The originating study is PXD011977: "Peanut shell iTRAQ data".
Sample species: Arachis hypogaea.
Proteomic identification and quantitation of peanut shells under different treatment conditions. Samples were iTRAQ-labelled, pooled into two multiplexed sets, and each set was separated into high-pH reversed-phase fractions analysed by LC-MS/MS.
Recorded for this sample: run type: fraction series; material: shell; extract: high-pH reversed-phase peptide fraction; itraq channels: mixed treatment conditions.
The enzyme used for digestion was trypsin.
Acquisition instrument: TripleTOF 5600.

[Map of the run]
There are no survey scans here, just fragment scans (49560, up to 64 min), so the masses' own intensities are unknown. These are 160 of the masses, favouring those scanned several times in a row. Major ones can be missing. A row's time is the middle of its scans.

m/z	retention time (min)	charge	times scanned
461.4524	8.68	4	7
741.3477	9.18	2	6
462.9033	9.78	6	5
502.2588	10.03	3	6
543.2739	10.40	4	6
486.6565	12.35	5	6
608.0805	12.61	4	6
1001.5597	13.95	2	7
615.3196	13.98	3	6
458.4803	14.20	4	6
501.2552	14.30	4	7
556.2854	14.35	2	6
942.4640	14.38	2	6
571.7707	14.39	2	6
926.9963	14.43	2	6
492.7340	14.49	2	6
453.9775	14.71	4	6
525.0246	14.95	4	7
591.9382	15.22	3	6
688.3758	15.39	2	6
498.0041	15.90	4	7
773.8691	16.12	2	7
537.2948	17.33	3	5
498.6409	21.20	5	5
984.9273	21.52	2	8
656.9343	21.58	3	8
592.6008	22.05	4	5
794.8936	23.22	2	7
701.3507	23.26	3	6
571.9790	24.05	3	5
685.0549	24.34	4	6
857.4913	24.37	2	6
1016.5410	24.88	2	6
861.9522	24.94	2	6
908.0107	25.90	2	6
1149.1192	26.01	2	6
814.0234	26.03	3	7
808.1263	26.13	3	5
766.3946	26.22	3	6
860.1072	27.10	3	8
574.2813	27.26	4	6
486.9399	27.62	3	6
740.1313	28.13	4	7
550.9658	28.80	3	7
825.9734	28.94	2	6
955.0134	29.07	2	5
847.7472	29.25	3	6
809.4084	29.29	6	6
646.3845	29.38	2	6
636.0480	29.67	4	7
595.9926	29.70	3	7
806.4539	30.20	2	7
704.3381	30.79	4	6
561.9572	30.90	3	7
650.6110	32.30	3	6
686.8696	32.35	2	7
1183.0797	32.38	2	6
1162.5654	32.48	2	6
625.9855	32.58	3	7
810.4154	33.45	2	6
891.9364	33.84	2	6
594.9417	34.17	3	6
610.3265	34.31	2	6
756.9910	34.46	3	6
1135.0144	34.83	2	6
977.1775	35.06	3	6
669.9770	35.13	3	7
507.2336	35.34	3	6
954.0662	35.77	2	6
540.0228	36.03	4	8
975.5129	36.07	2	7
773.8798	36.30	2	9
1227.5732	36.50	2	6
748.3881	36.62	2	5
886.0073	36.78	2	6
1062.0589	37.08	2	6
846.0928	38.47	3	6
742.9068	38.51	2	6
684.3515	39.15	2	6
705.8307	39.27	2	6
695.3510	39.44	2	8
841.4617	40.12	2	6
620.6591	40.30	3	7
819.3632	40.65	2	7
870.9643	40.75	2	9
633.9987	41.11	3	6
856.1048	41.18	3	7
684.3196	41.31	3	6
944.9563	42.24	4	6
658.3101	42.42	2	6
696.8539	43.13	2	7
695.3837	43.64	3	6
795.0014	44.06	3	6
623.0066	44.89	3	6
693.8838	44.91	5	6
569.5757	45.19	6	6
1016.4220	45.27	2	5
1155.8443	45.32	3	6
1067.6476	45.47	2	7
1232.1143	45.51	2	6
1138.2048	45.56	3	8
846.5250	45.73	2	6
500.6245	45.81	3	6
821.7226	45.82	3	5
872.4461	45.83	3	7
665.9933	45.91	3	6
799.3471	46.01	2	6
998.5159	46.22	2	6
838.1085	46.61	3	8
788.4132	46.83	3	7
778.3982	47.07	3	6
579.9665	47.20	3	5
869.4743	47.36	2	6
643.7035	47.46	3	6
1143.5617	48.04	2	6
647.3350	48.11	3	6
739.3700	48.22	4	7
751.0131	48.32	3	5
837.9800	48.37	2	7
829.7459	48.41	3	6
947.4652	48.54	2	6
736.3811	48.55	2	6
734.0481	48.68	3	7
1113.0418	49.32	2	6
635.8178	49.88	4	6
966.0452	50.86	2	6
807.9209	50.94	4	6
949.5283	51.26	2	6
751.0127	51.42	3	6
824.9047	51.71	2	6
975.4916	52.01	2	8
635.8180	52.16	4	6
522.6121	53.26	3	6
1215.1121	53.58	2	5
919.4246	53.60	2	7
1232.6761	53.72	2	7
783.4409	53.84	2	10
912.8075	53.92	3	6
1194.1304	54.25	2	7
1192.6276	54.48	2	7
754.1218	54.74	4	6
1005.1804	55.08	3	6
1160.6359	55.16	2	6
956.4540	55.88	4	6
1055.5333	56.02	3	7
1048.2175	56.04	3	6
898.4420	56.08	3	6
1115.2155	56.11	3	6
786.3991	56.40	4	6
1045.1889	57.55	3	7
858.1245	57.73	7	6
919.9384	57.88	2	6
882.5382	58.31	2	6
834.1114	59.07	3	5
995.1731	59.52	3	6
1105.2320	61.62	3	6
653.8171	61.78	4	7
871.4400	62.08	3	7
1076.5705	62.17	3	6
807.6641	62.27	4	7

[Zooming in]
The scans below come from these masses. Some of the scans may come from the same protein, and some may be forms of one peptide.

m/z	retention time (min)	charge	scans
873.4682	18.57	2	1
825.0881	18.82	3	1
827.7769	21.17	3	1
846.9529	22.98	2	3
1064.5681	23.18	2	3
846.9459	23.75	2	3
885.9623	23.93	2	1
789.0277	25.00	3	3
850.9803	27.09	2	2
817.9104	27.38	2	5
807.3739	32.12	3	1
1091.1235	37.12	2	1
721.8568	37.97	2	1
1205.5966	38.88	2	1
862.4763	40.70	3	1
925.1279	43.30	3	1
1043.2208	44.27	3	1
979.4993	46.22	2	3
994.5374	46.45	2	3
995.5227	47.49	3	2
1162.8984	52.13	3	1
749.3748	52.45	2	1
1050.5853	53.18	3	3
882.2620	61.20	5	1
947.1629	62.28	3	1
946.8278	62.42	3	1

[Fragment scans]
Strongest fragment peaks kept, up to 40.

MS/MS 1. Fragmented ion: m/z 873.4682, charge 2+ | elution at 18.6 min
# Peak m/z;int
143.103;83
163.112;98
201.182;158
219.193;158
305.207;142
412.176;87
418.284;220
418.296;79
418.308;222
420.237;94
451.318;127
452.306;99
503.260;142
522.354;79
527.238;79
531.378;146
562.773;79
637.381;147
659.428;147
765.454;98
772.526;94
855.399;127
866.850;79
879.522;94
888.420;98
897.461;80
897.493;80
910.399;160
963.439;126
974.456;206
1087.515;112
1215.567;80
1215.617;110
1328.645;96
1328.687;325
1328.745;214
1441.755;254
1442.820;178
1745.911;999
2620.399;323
Ranking:
1. [iTRAQ8plex]-IIQISGTPEQAER	0.99
From: K Homology domain-containing protein (Ahy_A07g034124, A0A445CB16)
Fragment matches: 418.296 b1; 503.260 y4; 531.378 b2; 659.428 b3; 772.526 b4; 974.456 y9; 1215.617 y11; 1328.687 y12; 1442.820 b11

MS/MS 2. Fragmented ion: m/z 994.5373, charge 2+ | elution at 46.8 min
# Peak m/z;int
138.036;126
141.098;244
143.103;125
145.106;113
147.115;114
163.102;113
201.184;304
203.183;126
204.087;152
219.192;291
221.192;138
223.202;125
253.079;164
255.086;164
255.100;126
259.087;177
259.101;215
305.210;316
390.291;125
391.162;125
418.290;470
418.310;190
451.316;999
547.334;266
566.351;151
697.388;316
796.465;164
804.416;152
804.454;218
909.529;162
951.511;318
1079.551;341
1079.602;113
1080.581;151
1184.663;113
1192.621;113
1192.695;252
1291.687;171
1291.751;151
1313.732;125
Ranking:
1. [iTRAQ8plex]-LEQEFQLVMDK[iTRAQ8plex]	0.99
From: Protein-lysine N-methyltransferase Ahy_B04g071885 (Ahy_B04g071885, A0A444ZLW1)
Fragment matches: 305.210 intact tag; 390.291 a1; 418.290 b1; 451.316 y1; 547.334 b2; 566.351 y2; 697.388 y3; 796.465 y4; 804.454 b4; 909.529 y5; 951.511 b5; 1079.551 b6; 1184.663 y7; 1192.621 b7; 1291.751 b8; 1313.732 y8

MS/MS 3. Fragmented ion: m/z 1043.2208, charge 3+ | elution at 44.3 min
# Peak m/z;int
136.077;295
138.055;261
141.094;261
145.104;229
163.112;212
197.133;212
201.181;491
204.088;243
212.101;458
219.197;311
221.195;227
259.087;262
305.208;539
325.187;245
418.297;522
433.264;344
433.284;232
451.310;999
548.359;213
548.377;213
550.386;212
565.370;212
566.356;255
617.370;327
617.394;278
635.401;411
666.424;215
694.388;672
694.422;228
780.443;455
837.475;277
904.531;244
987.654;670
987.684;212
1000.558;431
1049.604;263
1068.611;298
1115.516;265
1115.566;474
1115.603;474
Ranking:
1. [iTRAQ8plex]-QALYGYDPVLTEEDLEPNIIVK[iTRAQ8plex]	0.90
From: Cellulose synthase (Ahy_A08g040868, A0A445C0U5)
Fragment matches: 136.077 imm. Y; 305.208 intact tag; 325.187 int PNI; 433.264 b1; 451.310 y1; 550.386 y2; 617.394 b3; 780.443 b4; 837.475 b5; 987.654 y6; 1000.558 b6; 1115.566 b7

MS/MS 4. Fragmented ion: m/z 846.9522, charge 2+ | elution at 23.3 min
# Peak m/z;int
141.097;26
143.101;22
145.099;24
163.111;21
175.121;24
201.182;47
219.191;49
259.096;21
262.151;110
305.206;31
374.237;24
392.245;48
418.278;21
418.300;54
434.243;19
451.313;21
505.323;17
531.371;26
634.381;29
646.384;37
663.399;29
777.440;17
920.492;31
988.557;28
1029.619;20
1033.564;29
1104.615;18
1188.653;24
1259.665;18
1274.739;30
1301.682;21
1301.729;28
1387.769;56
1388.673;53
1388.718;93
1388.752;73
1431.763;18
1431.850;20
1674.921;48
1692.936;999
Ranking:
1. [iTRAQ8plex]-SIEASQIVALDSR	0.99
From: Leucine aminopeptidase (Ahy_B09g099503, A0A444XUU8)
Fragment matches: 175.121 y1; 262.151 y2; 392.245 b1; 505.323 b2; 634.381 b3; 920.492 b6; 988.557 y9; 1033.564 b7; 1188.653 y11; 1301.729 y12; 1431.763 b11; 1692.936 prec

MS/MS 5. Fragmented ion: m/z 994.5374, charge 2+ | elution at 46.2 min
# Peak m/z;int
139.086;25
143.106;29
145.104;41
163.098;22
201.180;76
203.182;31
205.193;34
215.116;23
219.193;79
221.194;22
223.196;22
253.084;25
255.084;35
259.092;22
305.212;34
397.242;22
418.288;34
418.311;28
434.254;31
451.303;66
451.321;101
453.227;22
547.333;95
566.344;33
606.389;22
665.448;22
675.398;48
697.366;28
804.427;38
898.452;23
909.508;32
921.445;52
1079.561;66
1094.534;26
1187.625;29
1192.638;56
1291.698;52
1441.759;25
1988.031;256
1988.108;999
The same precursor as scan 2. The peaks in common include that scan's b1, b2, b6, b7, y1, y2 and y5.
Ranking:
1. [iTRAQ8plex]-LEQEFQLVMDK[iTRAQ8plex]	0.99
From: Protein-lysine N-methyltransferase Ahy_B04g071885 (Ahy_B04g071885, A0A444ZLW1)
Fragment matches: 305.212 intact tag; 418.288 b1; 451.321 y1; 547.333 b2; 566.344 y2; 675.398 b3; 697.366 y3; 804.427 b4; 909.508 y5; 1079.561 b6; 1192.638 b7; 1291.698 b8; 1441.759 y9

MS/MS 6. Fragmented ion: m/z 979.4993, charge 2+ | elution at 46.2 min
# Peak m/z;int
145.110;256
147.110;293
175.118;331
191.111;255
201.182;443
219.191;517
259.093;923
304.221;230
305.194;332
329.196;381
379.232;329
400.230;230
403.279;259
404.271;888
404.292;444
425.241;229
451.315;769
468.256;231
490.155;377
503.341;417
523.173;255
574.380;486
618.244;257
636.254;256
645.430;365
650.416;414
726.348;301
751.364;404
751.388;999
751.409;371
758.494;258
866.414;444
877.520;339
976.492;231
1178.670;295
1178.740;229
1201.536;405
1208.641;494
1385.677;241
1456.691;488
Ranking:
1. [iTRAQ8plex]-VVAALGYDNGFFAPGR	0.98
From: Beta-glucosidase (Ahy_B05g075276, A0A444Z0X0)
Fragment matches: 175.118 y1; 329.196 y3; 400.230 y4; 404.271 b1; 503.341 b2; 574.380 b3; 645.430 b4; 751.388 y7; 758.494 b5

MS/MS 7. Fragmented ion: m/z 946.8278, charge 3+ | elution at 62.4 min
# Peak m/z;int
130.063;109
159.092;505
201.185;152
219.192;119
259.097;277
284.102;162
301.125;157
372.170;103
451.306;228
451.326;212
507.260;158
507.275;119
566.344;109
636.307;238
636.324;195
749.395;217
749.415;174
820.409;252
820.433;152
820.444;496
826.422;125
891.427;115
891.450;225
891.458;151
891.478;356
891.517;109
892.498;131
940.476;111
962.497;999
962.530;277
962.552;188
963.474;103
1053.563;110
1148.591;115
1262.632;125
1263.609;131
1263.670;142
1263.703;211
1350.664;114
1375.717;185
Ranking:
1. [iTRAQ8plex]-SDELAAAWNIISPILNEMDK[iTRAQ8plex]	0.99
From: Glucose-6-phosphate 1-dehydrogenase (Ahy_A06g027291, A0A445CN56)
Fragment matches: 159.092 imm. W; 301.125 int WN; 372.170 int AWN; 451.326 y1; 507.275 b2; 566.344 y2; 636.307 b3; 749.395 b4; 820.433 b5; 826.422 y4; 891.478 b6; 940.476 y5; 962.497 b7; 1053.563 y6; 1148.591 b8; 1262.632 b9; 1263.703 y8; 1375.717 b10

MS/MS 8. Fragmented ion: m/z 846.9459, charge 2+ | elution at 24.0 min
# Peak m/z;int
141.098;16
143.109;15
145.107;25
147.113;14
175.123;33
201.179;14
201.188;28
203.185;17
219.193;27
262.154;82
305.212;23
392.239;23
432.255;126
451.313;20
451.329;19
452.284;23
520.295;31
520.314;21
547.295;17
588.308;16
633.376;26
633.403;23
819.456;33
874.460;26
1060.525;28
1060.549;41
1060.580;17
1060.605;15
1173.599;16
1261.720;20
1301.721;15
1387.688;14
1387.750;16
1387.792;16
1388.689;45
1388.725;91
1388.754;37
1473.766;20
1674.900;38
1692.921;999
Ranking:
1. [iTRAQ8plex]-SQIWVVEDGTVR	0.99
From: ABC transporter domain-containing protein (Ahy_B01g054655, A0A445AU38)
Fragment matches: 175.123 y1; 305.212 intact tag; 392.239 b1; 432.255 y4; 520.295 b2; 547.295 y5; 633.376 b3; 819.456 b4; 874.460 y8; 1060.549 y9; 1173.599 y10; 1261.720 b8; 1301.721 y11; 1692.921 prec

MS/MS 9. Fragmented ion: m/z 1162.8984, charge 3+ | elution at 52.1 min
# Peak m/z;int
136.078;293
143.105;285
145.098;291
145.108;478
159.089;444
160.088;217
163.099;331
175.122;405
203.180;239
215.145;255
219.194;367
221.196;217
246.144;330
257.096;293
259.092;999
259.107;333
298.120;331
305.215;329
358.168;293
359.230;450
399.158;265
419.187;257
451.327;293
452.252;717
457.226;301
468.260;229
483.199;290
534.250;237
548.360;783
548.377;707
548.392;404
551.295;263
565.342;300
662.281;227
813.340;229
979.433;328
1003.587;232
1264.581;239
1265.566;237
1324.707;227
Ranking:
1. [iTRAQ8plex]-M[Oxidation]PGEDEVADWQGQEWELYLDNLPK[iTRAQ8plex]	0.90
From: Leucine aminopeptidase (Ahy_B09g099503, A0A444XUU8)
Fragment matches: 136.078 imm. Y; 305.215 intact tag; 399.158 int PGED; 451.327 y1; 452.252 b1; 548.377 y2; 979.433 b6; 1003.587 y6; 1264.581 b9; 1265.566 b9 13C

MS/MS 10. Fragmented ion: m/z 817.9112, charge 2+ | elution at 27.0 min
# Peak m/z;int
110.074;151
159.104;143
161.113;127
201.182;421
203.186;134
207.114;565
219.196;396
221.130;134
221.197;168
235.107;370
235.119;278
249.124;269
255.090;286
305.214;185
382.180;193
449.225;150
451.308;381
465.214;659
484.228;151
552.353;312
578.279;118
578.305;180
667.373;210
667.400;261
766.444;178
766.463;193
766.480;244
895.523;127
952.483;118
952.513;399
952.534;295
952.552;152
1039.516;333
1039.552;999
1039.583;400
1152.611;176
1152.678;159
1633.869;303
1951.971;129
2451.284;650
Ranking:
1. SFFTISGEVDTK[iTRAQ8plex]	0.99
From: Mitochondrial outer membrane protein porin (Ahy_B04g073346, A0A444ZQB7)
Fragment matches: 207.114 a2; 221.130 int FT-CO; 235.107 b2; 249.124 int FT; 305.214 intact tag; 382.180 b3; 451.308 y1; 465.214 b4-H2O; 552.353 y2; 578.305 b5-H2O; 667.400 y3; 766.463 y4; 895.523 y5; 952.534 y6; 1039.552 y7; 1152.611 y8

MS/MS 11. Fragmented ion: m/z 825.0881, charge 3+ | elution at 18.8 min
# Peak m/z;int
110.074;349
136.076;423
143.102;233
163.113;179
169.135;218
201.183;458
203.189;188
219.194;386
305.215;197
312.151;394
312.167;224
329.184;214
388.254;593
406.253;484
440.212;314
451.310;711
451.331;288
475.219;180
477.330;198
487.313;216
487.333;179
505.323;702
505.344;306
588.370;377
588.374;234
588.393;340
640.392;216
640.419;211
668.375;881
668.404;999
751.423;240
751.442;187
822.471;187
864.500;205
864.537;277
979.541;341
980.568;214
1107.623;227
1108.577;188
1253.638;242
Ranking:
1. [iTRAQ8plex]-TVYPVDQLSADGTAYHK[iTRAQ8plex]	0.99
From: LIM zinc-binding domain-containing protein (Ahy_A10g049675, A0A444X2V6)
Fragment matches: 110.074 imm. H; 136.076 imm. Y; 305.215 intact tag; 312.151 int PVD; 329.184 int QLS; 406.253 b1; 440.212 int PVDQ; 451.310 y1; 475.219 int YPVD; 477.330 a2; 487.313 b2-H2O; 505.323 b2; 588.374 y2; 640.392 a3; 668.404 b3; 751.442 y3; 822.471 y4; 864.500 b5; 979.541 b6; 980.568 y6; 1107.623 b7; 1253.638 y9

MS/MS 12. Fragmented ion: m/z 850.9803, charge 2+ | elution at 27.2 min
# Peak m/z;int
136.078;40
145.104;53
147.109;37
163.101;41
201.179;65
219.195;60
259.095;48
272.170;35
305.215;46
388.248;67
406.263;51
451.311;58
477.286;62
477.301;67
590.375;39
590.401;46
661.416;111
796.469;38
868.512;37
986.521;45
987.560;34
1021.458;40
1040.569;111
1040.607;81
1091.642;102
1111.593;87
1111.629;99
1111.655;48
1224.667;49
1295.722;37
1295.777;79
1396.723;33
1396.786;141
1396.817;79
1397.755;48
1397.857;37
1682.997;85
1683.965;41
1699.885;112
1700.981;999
Ranking:
1. [iTRAQ8plex]-TAIAPVNPTFLPR	0.90
From: RRM domain-containing protein (Ahy_A10g048987, A0A445B6I1)
Fragment matches: 272.170 y2; 305.215 intact tag; 406.263 b1; 477.301 b2; 590.375 b3; 661.416 b4; 1040.607 y9; 1111.629 y10; 1224.667 y11; 1295.722 y12; 1700.981 prec

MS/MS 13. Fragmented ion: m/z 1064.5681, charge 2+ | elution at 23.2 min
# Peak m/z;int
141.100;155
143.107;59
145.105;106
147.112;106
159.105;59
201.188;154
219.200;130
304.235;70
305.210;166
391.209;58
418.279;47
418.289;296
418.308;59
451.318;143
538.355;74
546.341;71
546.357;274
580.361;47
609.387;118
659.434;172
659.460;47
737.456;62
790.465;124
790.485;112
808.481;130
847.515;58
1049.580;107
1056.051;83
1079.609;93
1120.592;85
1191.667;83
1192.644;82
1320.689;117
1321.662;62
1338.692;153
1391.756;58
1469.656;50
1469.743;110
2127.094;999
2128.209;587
Ranking:
1. [iTRAQ8plex]-LQLMGSDAAEAQASK[iTRAQ8plex]	0.99
From: ABC transporter domain-containing protein (Ahy_B01g054655, A0A445AU38)
Fragment matches: 305.210 intact tag; 418.289 b1; 451.318 y1; 538.355 y2; 546.357 b2; 609.387 y3; 659.434 b3; 737.456 y4; 790.465 y5-H2O; 790.485 b4; 808.481 y5; 847.515 b5; 1049.580 b7; 1056.051 prec-NH3²⁺; 1079.609 y8; 1120.592 b8; 1191.667 b9; 1320.689 b10; 1321.662 y11-NH3; 1338.692 y11; 1391.756 b11; 1469.743 y12

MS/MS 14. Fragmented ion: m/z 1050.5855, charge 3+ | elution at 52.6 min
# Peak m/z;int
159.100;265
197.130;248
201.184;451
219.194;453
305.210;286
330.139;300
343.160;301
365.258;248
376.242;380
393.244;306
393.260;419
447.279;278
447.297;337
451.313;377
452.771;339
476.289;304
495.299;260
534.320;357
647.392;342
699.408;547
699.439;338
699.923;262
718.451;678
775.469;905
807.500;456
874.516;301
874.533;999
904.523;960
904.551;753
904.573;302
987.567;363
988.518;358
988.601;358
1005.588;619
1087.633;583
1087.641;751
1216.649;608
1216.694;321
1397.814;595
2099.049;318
Ranking:
1. [iTRAQ8plex]-AASLAGVNVEFLEFPPVVTPPGTTK[iTRAQ8plex]	0.99
From: Chalcone-flavonone isomerase family protein (CHI-II, A0A0B5HBM1)
Fragment matches: 197.130 int PV; 305.210 intact tag; 343.160 int NVE; 376.242 b1; 393.244 int PPVV; 447.279 b2; 451.313 y1; 452.771 y6²⁺; 534.320 b3; 647.392 b4; 699.408 y11²⁺; 718.451 b5; 775.469 b6; 807.500 y5; 874.533 b7; 904.551 y6; 987.567 y7-H2O; 988.601 b8; 1005.588 y7; 1087.633 y8-NH3; 1087.641 b9; 1216.694 b10; 1397.814 y11

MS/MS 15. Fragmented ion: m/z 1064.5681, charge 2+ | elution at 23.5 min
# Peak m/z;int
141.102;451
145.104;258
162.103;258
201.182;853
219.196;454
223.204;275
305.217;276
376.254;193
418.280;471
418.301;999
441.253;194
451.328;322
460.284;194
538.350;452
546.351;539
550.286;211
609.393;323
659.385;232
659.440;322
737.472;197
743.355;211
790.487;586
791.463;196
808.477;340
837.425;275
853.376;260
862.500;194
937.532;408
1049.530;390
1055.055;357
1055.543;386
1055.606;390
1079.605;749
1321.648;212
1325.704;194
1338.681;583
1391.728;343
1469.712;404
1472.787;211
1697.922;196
The same precursor as scan 13 and at about the same time. Shared peaks include that scan's y1, y2, y3, y4, y5, y8, y11 and y12.
Ranking:
1. [iTRAQ8plex]-LQLMGSDAAEAQASK[iTRAQ8plex]	0.99
From: ABC transporter domain-containing protein (Ahy_B01g054655, A0A445AU38)
Fragment matches: 305.217 intact tag; 418.301 b1; 451.328 y1; 538.350 y2; 546.351 b2; 609.393 y3; 659.440 b3; 737.472 y4; 790.487 b4; 791.463 y5-NH3; 808.477 y5; 937.532 y6; 1049.530 b7; 1055.606 prec-H2O²⁺; 1079.605 y8; 1321.648 y11-NH3; 1338.681 y11; 1391.728 b11; 1469.712 y12

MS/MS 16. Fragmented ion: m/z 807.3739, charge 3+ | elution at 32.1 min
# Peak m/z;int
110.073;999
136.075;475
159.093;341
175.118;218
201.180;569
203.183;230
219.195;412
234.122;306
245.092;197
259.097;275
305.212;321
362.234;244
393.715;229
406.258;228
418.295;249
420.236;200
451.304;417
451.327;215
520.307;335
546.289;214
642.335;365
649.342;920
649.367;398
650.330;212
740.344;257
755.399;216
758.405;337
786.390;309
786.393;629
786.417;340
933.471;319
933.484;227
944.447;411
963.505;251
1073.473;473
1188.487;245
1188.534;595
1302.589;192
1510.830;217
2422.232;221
Ranking:
1. [iTRAQ8plex]-TNEHFWLN[Deamidated]EGFTTYAER	0.98
From: Leucine aminopeptidase (Ahy_B09g099503, A0A444XUU8)
Fragment matches: 110.073 imm. H; 136.075 imm. Y; 159.093 imm. W; 175.118 y1; 305.212 intact tag; 393.715 b4²⁺; 406.258 b1; 520.307 b2; 649.342 b3; 740.344 y6; 758.405 a4; 786.417 b4; 933.471 b5; 944.447 y8; 1073.473 y9; 1188.534 y10

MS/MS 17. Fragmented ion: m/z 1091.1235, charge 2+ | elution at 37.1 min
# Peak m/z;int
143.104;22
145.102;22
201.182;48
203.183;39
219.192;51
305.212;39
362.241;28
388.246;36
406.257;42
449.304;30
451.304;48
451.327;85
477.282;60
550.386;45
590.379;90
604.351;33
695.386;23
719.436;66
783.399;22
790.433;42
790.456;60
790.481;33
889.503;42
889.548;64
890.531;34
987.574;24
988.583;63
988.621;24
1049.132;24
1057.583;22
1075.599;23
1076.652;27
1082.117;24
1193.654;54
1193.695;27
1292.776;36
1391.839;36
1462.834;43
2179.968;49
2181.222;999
Ranking:
1. [iTRAQ8plex]-TALEAVVSANEELVK[iTRAQ8plex]	0.99
From: ABC transporter domain-containing protein (Ahy_B01g054655, A0A445AU38)
Fragment matches: 305.212 intact tag; 406.257 b1; 449.304 a2; 451.327 y1; 477.282 b2; 550.386 y2; 590.379 b3; 719.436 b4; 790.456 b5; 889.548 b6; 988.583 b7; 1057.583 b8-H2O; 1075.599 b8; 1082.117 prec-H2O²⁺; 1193.654 y8; 1292.776 y9; 1391.839 y10; 1462.834 y11; 2181.222 prec

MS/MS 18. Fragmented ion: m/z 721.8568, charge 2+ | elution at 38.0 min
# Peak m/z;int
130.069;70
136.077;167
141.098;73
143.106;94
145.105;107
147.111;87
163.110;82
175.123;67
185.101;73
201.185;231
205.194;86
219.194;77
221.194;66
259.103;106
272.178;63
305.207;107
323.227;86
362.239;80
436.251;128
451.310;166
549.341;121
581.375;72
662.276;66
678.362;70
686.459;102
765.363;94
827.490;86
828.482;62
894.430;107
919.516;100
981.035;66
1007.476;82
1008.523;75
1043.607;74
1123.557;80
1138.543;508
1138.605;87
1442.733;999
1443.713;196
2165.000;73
Ranking:
1. [iTRAQ8plex]-MIEGLAMMSR	0.90
From: ABC-type xenobiotic transporter (Ahy_A10g051313, A0A445BCC1)
Fragment matches: 175.123 y1; 305.207 intact tag; 436.251 b1; 549.341 b2; 678.362 b3; 765.363 y7; 894.430 y8; 919.516 b6; 1007.476 y9; 1442.733 prec; 1443.713 prec 13C

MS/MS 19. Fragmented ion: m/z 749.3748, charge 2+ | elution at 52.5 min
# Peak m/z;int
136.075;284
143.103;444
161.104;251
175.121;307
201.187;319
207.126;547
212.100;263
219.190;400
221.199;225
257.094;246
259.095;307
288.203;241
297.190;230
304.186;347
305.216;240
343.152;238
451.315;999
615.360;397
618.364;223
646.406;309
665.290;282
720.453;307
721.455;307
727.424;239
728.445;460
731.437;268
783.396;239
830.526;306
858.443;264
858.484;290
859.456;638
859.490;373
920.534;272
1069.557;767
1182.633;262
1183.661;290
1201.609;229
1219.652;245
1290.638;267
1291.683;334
Ranking: no reliable match

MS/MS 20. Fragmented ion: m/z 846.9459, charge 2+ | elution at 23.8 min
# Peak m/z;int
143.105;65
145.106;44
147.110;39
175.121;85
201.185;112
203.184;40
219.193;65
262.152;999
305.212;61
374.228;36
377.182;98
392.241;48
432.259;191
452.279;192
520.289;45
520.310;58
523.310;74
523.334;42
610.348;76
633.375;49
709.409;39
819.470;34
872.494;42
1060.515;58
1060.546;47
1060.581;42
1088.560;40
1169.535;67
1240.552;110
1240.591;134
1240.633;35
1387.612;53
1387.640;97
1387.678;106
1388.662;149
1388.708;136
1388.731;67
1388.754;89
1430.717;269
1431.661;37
The same precursor as scan 8 and at about the same time. Shared peaks include scan 8's b1, b3, b4, y1, y4 and y9.
Ranking:
1. [iTRAQ8plex]-SQIWVVEDGTVR	0.90
From: ABC transporter domain-containing protein (Ahy_B01g054655, A0A445AU38)
Fragment matches: 175.121 y1; 305.212 intact tag; 392.241 b1; 432.259 y4; 520.310 b2; 633.375 b3; 819.470 b4; 1060.546 y9

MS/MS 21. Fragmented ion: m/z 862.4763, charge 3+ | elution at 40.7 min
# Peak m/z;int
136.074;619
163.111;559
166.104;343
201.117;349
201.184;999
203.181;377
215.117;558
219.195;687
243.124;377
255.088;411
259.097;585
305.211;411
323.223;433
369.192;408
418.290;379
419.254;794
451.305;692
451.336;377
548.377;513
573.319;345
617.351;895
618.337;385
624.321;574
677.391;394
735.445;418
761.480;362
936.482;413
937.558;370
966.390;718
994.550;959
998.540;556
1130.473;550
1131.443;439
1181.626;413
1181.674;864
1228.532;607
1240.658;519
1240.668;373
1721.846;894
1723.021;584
Ranking:
1. [iTRAQ8plex]-LLYTNSGAGLLALGSN[Deamidated]GVQK[iTRAQ8plex]	0.80
2. another sequence or form	0.20
From: CTLH domain-containing protein (Ahy_B06g080976, A0A444YJL3), if the peptide is right
Fragment matches: 136.074 imm. Y; 305.211 intact tag; 418.290 b1; 451.305 y1; 735.445 y4; 937.558 y6; 994.550 y7; 1181.626 b9

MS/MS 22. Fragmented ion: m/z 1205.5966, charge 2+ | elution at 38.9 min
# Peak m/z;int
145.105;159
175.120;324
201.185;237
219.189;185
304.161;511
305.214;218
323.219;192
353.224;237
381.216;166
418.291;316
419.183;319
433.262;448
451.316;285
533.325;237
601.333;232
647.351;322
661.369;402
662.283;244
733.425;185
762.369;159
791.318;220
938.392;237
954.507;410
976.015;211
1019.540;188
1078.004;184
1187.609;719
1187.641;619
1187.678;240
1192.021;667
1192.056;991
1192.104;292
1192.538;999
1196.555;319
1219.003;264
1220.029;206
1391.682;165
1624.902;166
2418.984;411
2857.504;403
Ranking:
1. [iTRAQ8plex]-QLDSVGDDINSLSDSIGGGTR	0.90
From: DUF538 family protein (Ahy_B04g071111, A0A444ZK25)
Fragment matches: 175.120 y1; 305.214 intact tag; 433.262 b1; 647.351 y7; 661.369 b3; 762.369 y8; 1019.540 b7; 1391.682 y14

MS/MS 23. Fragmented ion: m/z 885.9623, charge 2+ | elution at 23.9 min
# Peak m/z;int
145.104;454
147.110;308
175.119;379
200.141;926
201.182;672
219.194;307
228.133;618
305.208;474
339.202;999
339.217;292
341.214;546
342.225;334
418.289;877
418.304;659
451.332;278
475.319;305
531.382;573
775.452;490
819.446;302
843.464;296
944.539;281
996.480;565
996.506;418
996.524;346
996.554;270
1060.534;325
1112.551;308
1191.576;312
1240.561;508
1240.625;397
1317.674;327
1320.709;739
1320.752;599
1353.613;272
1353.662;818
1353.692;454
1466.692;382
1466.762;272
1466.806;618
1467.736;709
Ranking:
1. [iTRAQ8plex]-LLEDGYSVNTTVR	0.90
From: NAD-dependent epimerase/dehydratase domain-containing protein (Ahy_B08g089769, A0A444XYR4)
Fragment matches: 175.119 y1; 305.208 intact tag; 418.289 b1; 531.382 b2; 775.452 b4; 996.506 y9; 1240.561 y11; 1353.662 y12
Likely interfering peptide: [iTRAQ8plex]-AVTNEEEGGYSGVAVVEETEAGR, charge 3, m/z 886.41; its peaks: 475.319 b2; 819.446 b5; 1060.534 y10; 1191.576 b9; 1466.692 y14

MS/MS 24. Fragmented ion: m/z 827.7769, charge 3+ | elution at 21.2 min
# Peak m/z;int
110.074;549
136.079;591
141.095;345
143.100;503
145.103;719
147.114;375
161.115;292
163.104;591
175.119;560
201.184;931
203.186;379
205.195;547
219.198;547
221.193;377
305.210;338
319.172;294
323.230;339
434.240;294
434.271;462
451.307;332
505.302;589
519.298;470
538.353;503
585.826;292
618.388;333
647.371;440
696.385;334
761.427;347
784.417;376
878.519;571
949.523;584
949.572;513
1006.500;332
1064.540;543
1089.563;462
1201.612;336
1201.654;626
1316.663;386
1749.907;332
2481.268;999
Ranking:
1. [iTRAQ8plex]-EALK[iTRAQ8plex]DDHDAFTVVIGSR	0.99
From: ABC transporter domain-containing protein (Ahy_B01g054655, A0A445AU38)
Fragment matches: 110.074 imm. H; 175.119 y1; 305.210 intact tag; 319.172 y3; 434.240 b1; 505.302 b2; 618.388 b3; 878.519 y8; 949.523 y9; 1064.540 y10; 1201.612 y11; 1316.663 y12

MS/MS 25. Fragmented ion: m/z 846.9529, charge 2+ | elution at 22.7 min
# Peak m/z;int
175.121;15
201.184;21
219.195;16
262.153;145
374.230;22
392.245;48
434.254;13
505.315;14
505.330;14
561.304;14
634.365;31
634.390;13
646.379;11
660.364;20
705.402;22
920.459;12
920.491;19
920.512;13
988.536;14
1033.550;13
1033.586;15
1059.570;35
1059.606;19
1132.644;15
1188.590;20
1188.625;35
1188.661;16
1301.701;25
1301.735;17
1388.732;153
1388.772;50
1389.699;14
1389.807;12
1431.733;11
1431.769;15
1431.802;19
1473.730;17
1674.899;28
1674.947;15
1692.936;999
Same precursor as scan 4. Recurring here: scan 4's b1, b2, b6, b7, y1, y2, y9 and y12.
Ranking:
1. [iTRAQ8plex]-SIEASQIVALDSR	0.99
From: Leucine aminopeptidase (Ahy_B09g099503, A0A444XUU8)
Fragment matches: 175.121 y1; 262.153 y2; 392.245 b1; 505.330 b2; 561.304 y5; 634.365 b3; 660.364 y6; 705.402 b4; 920.491 b6; 988.536 y9; 1033.586 b7; 1059.570 y10; 1132.644 b8; 1188.625 y11; 1301.701 y12; 1431.802 b11; 1692.936 prec

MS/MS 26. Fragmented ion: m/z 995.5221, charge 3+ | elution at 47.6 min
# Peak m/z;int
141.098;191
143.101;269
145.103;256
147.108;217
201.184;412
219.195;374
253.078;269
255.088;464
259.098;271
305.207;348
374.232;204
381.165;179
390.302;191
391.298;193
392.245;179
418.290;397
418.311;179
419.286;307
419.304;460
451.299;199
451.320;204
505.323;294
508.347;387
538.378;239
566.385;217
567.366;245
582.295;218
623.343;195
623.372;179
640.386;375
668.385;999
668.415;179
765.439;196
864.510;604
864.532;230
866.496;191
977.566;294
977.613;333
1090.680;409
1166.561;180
Ranking:
1. [iTRAQ8plex]-SLYPVLLSNGNLLEEGDLEN[Deamidated]GK[iTRAQ8plex] as its M+1 isotope	0.90
From: Puromycin-sensitive aminopeptidase (Ahy_A03g012627, A0A445DU18)
Fragment matches: 305.207 intact tag; 392.245 b1; 451.320 y1; 505.323 b2; 508.347 y2; 623.372 y3; 640.386 a3; 668.385 b3; 765.439 b4; 864.510 b5; 977.613 b6; 1090.680 b7; 1166.561 y8

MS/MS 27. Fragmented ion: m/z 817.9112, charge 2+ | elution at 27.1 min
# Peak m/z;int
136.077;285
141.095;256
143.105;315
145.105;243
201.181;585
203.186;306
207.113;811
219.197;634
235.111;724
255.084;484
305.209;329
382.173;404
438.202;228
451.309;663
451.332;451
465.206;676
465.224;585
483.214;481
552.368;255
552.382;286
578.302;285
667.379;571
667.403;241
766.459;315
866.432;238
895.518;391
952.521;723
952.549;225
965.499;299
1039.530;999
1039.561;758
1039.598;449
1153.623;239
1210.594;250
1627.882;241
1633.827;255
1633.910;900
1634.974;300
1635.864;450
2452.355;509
The same precursor as scan 10 and at about the same time. Recurring here: scan 10's b2, b3, y1, y3, y4, y5, y6 and y7.
Ranking:
1. SFFTISGEVDTK[iTRAQ8plex]	0.99
From: Mitochondrial outer membrane protein porin (Ahy_B04g073346, A0A444ZQB7)
Fragment matches: 207.113 a2; 235.111 b2; 305.209 intact tag; 382.173 b3; 451.309 y1; 465.206 b4-H2O; 483.214 b4; 552.368 y2; 578.302 b5-H2O; 667.403 y3; 766.459 y4; 895.518 y5; 952.521 y6; 1039.561 y7

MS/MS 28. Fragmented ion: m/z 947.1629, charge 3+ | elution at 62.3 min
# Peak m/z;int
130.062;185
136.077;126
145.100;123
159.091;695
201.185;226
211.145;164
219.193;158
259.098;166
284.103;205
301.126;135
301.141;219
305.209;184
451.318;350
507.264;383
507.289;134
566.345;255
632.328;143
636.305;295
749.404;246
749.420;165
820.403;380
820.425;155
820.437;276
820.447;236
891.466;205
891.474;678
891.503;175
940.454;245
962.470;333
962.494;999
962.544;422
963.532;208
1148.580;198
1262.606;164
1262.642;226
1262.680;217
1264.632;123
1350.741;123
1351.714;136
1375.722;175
Ranking:
1. [iTRAQ8plex]-SDELAAAWNIISPILNEMDK[iTRAQ8plex] as its M+1 isotope	0.95
From: Glucose-6-phosphate 1-dehydrogenase (Ahy_A06g027291, A0A445CN56)
Fragment matches: 159.091 imm. W; 211.145 int PI; 301.126 int WN; 305.209 intact tag; 451.318 y1; 507.264 b2; 566.345 y2; 632.328 y8²⁺; 636.305 b3; 749.404 b4; 820.437 b5; 891.474 b6; 940.454 y5; 962.494 b7; 1148.580 b8; 1262.642 b9; 1350.741 y9; 1375.722 b10

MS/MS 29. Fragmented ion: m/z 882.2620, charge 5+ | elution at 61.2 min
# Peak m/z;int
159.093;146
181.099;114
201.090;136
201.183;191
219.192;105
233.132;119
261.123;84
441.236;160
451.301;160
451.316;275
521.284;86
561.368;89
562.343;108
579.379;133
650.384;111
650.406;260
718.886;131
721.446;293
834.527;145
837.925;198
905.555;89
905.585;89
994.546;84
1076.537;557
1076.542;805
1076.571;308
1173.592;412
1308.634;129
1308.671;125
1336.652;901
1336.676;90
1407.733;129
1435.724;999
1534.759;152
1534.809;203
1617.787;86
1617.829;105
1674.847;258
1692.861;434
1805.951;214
Ranking:
1. [iTRAQ8plex]-RPASNMDPYVVTGLLAETTLLWEPTLEAEALAAQK[iTRAQ8plex]	0.90
From: Glutamine synthetase (Ahy_A04g021317, A0A445DJX1)
Fragment matches: 159.093 imm. W; 201.090 int AE; 233.132 int PY-CO; 261.123 int PY; 441.236 int EPTL; 451.316 y1; 561.368 y2-H2O; 562.343 y2-NH3; 579.379 y2; 650.406 y3; 721.446 y4; 834.527 y5; 837.925 b13-H2O²⁺; 905.585 y6; 1076.542 b7; 1173.592 b8; 1308.671 a9; 1336.652 b9; 1407.733 a10; 1435.724 b10; 1534.809 b11; 1617.829 b12-H2O; 1674.847 b13-H2O; 1692.861 b13; 1805.951 b14

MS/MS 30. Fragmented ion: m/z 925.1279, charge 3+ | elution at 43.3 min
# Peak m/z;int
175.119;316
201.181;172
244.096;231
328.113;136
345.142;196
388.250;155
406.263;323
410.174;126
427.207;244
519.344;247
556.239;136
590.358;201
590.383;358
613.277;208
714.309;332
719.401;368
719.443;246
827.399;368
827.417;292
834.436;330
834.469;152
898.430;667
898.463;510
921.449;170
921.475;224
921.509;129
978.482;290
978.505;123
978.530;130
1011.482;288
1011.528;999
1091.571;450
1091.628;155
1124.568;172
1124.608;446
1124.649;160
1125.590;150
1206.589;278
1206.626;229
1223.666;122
Ranking:
1. [iTRAQ8plex]-TLAEN[Deamidated]SGLDTQDVIIALTGEHDR	0.99
From: T-complex protein 1 subunit zeta (Ahy_A04g017088, A0A445D9Y2)
Fragment matches: 175.119 y1; 244.096 int QD; 345.142 int DTQ; 406.263 b1; 410.174 y3-NH3; 427.207 y3; 519.344 b2; 556.239 y4; 590.383 b3; 613.277 y5; 714.309 y6; 719.443 b4; 827.399 y7; 834.436 b5; 898.430 y8; 898.463 y16²⁺; 921.475 b6; 978.505 b7; 1011.528 y9; 1091.571 b8; 1124.608 y10; 1206.626 b9; 1223.666 y11

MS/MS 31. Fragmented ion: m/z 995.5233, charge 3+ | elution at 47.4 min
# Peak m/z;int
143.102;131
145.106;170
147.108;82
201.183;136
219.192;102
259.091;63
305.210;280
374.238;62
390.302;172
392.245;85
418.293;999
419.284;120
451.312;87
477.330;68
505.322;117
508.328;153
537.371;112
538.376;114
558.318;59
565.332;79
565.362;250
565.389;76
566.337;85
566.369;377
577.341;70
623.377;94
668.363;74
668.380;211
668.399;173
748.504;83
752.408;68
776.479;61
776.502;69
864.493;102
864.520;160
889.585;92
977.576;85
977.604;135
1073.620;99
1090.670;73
Ranking:
1. [iTRAQ8plex]-SLYPVLLSNGNLLEEGDLEN[Deamidated]GK[iTRAQ8plex] as its M+1 isotope	0.80
2. [iTRAQ8plex]-SLYPVLLSN[Deamidated]GNLLEEGDLENGK[iTRAQ8plex] as its M+1 isotope	0.05
3. another sequence or form	0.15
From: Puromycin-sensitive aminopeptidase (Ahy_A03g012627, A0A445DU18)
Fragment matches under the best match: 305.210 intact tag; 392.245 b1; 451.312 y1; 477.330 a2; 505.322 b2; 508.328 y2; 623.377 y3; 668.399 b3; 752.408 y4; 864.520 b5; 977.604 b6; 1090.670 b7

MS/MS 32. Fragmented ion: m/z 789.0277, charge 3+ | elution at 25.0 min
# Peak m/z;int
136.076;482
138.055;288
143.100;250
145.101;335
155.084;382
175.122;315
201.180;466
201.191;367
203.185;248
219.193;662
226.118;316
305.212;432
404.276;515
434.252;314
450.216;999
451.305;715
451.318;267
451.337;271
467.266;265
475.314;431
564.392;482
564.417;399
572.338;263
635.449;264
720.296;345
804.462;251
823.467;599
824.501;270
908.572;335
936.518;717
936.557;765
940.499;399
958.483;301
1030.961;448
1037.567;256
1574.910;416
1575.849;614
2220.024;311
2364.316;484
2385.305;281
Ranking:
1. [iTRAQ8plex]-EGLTVFRDQEFSSDMGSR	0.60
2. another sequence or form	0.40
From: Puromycin-sensitive aminopeptidase (Ahy_A03g012627, A0A445DU18), if the peptide is right
Fragment matches: 175.122 y1; 305.212 intact tag; 434.252 b1; 450.216 y4; 804.462 b5; 958.483 b14²⁺

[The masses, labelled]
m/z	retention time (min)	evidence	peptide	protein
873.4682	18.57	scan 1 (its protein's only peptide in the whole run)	[iTRAQ8plex]-IIQISGTPEQAER	K Homology domain-containing protein (A0A445CB16) (rests on one peptide)
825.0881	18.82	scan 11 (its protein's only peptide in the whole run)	[iTRAQ8plex]-TVYPVDQLSADGTAYHK[iTRAQ8plex]	LIM zinc-binding domain-containing protein (A0A444X2V6) (rests on one peptide)
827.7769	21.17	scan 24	[iTRAQ8plex]-EALK[iTRAQ8plex]DDHDAFTVVIGSR	ABC transporter domain-containing protein (A0A445AU38)
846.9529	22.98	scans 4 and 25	[iTRAQ8plex]-SIEASQIVALDSR	Leucine aminopeptidase (A0A444XUU8)
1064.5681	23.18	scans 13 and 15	[iTRAQ8plex]-LQLMGSDAAEAQASK[iTRAQ8plex]	ABC transporter domain-containing protein (A0A445AU38)
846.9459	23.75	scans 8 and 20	[iTRAQ8plex]-SQIWVVEDGTVR	ABC transporter domain-containing protein (A0A445AU38)
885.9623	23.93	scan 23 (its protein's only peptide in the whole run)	[iTRAQ8plex]-LLEDGYSVNTTVR	NAD-dependent epimerase/dehydratase domain-containing protein (A0A444XYR4) (rests on one peptide)
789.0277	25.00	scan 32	[iTRAQ8plex]-EGLTVFRDQEFSSDMGSR (uncertain)	Puromycin-sensitive aminopeptidase (A0A445DU18), if the peptide is right
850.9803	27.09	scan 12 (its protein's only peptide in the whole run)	[iTRAQ8plex]-TAIAPVNPTFLPR	RRM domain-containing protein (A0A445B6I1) (rests on one peptide)
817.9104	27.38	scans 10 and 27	SFFTISGEVDTK[iTRAQ8plex]	Mitochondrial outer membrane protein porin (A0A444ZQB7)
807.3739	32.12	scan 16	[iTRAQ8plex]-TNEHFWLN[Deamidated]EGFTTYAER	Leucine aminopeptidase (A0A444XUU8)
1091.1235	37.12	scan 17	[iTRAQ8plex]-TALEAVVSANEELVK[iTRAQ8plex]	ABC transporter domain-containing protein (A0A445AU38)
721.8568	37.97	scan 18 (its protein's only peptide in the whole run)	[iTRAQ8plex]-MIEGLAMMSR	ABC-type xenobiotic transporter (A0A445BCC1) (rests on one peptide)
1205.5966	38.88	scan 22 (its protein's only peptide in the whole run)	[iTRAQ8plex]-QLDSVGDDINSLSDSIGGGTR	DUF538 family protein (A0A444ZK25) (rests on one peptide)
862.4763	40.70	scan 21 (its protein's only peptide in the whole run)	[iTRAQ8plex]-LLYTNSGAGLLALGSN[Deamidated]GVQK[iTRAQ8plex] (uncertain)	CTLH domain-containing protein (A0A444YJL3), if the peptide is right (rests on one peptide)
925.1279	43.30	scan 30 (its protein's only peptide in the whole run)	[iTRAQ8plex]-TLAEN[Deamidated]SGLDTQDVIIALTGEHDR	T-complex protein 1 subunit zeta (A0A445D9Y2) (rests on one peptide)
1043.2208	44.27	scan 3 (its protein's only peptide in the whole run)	[iTRAQ8plex]-QALYGYDPVLTEEDLEPNIIVK[iTRAQ8plex]	Cellulose synthase (A0A445C0U5) (rests on one peptide)
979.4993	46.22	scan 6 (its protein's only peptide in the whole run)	[iTRAQ8plex]-VVAALGYDNGFFAPGR	Beta-glucosidase (A0A444Z0X0) (rests on one peptide)
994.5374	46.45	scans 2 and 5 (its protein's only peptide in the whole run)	[iTRAQ8plex]-LEQEFQLVMDK[iTRAQ8plex]	Protein-lysine N-methyltransferase Ahy_B04g071885 (A0A444ZLW1) (rests on one peptide)
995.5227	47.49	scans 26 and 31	[iTRAQ8plex]-SLYPVLLSNGNLLEEGDLEN[Deamidated]GK[iTRAQ8plex] as its M+1 isotope	Puromycin-sensitive aminopeptidase (A0A445DU18)
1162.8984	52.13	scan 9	[iTRAQ8plex]-M[Oxidation]PGEDEVADWQGQEWELYLDNLPK[iTRAQ8plex]	Leucine aminopeptidase (A0A444XUU8)
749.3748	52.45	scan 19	no label	-
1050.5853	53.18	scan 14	[iTRAQ8plex]-AASLAGVNVEFLEFPPVVTPPGTTK[iTRAQ8plex]	CHI-II
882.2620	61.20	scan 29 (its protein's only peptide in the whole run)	[iTRAQ8plex]-RPASNMDPYVVTGLLAETTLLWEPTLEAEALAAQK[iTRAQ8plex]	Glutamine synthetase (A0A445DJX1) (rests on one peptide)
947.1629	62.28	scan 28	[iTRAQ8plex]-SDELAAAWNIISPILNEMDK[iTRAQ8plex] as its M+1 isotope	Glucose-6-phosphate 1-dehydrogenase (A0A445CN56)
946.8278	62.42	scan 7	[iTRAQ8plex]-SDELAAAWNIISPILNEMDK[iTRAQ8plex]	Glucose-6-phosphate 1-dehydrogenase (A0A445CN56)

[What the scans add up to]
- Scans 4, 9, 16 and 25: 3 peptides of Leucine aminopeptidase (Ahy_B09g099503, A0A444XUU8). These scans cover residues 318-334 and 484-520 of its 609 residues.
- Scans 8, 13, 15, 17, 20 and 24: 4 peptides of ABC transporter domain-containing protein (Ahy_B01g054655, A0A445AU38). These scans cover residues 157-173, 261-275, 315-329 and 718-729 of its 752 residues.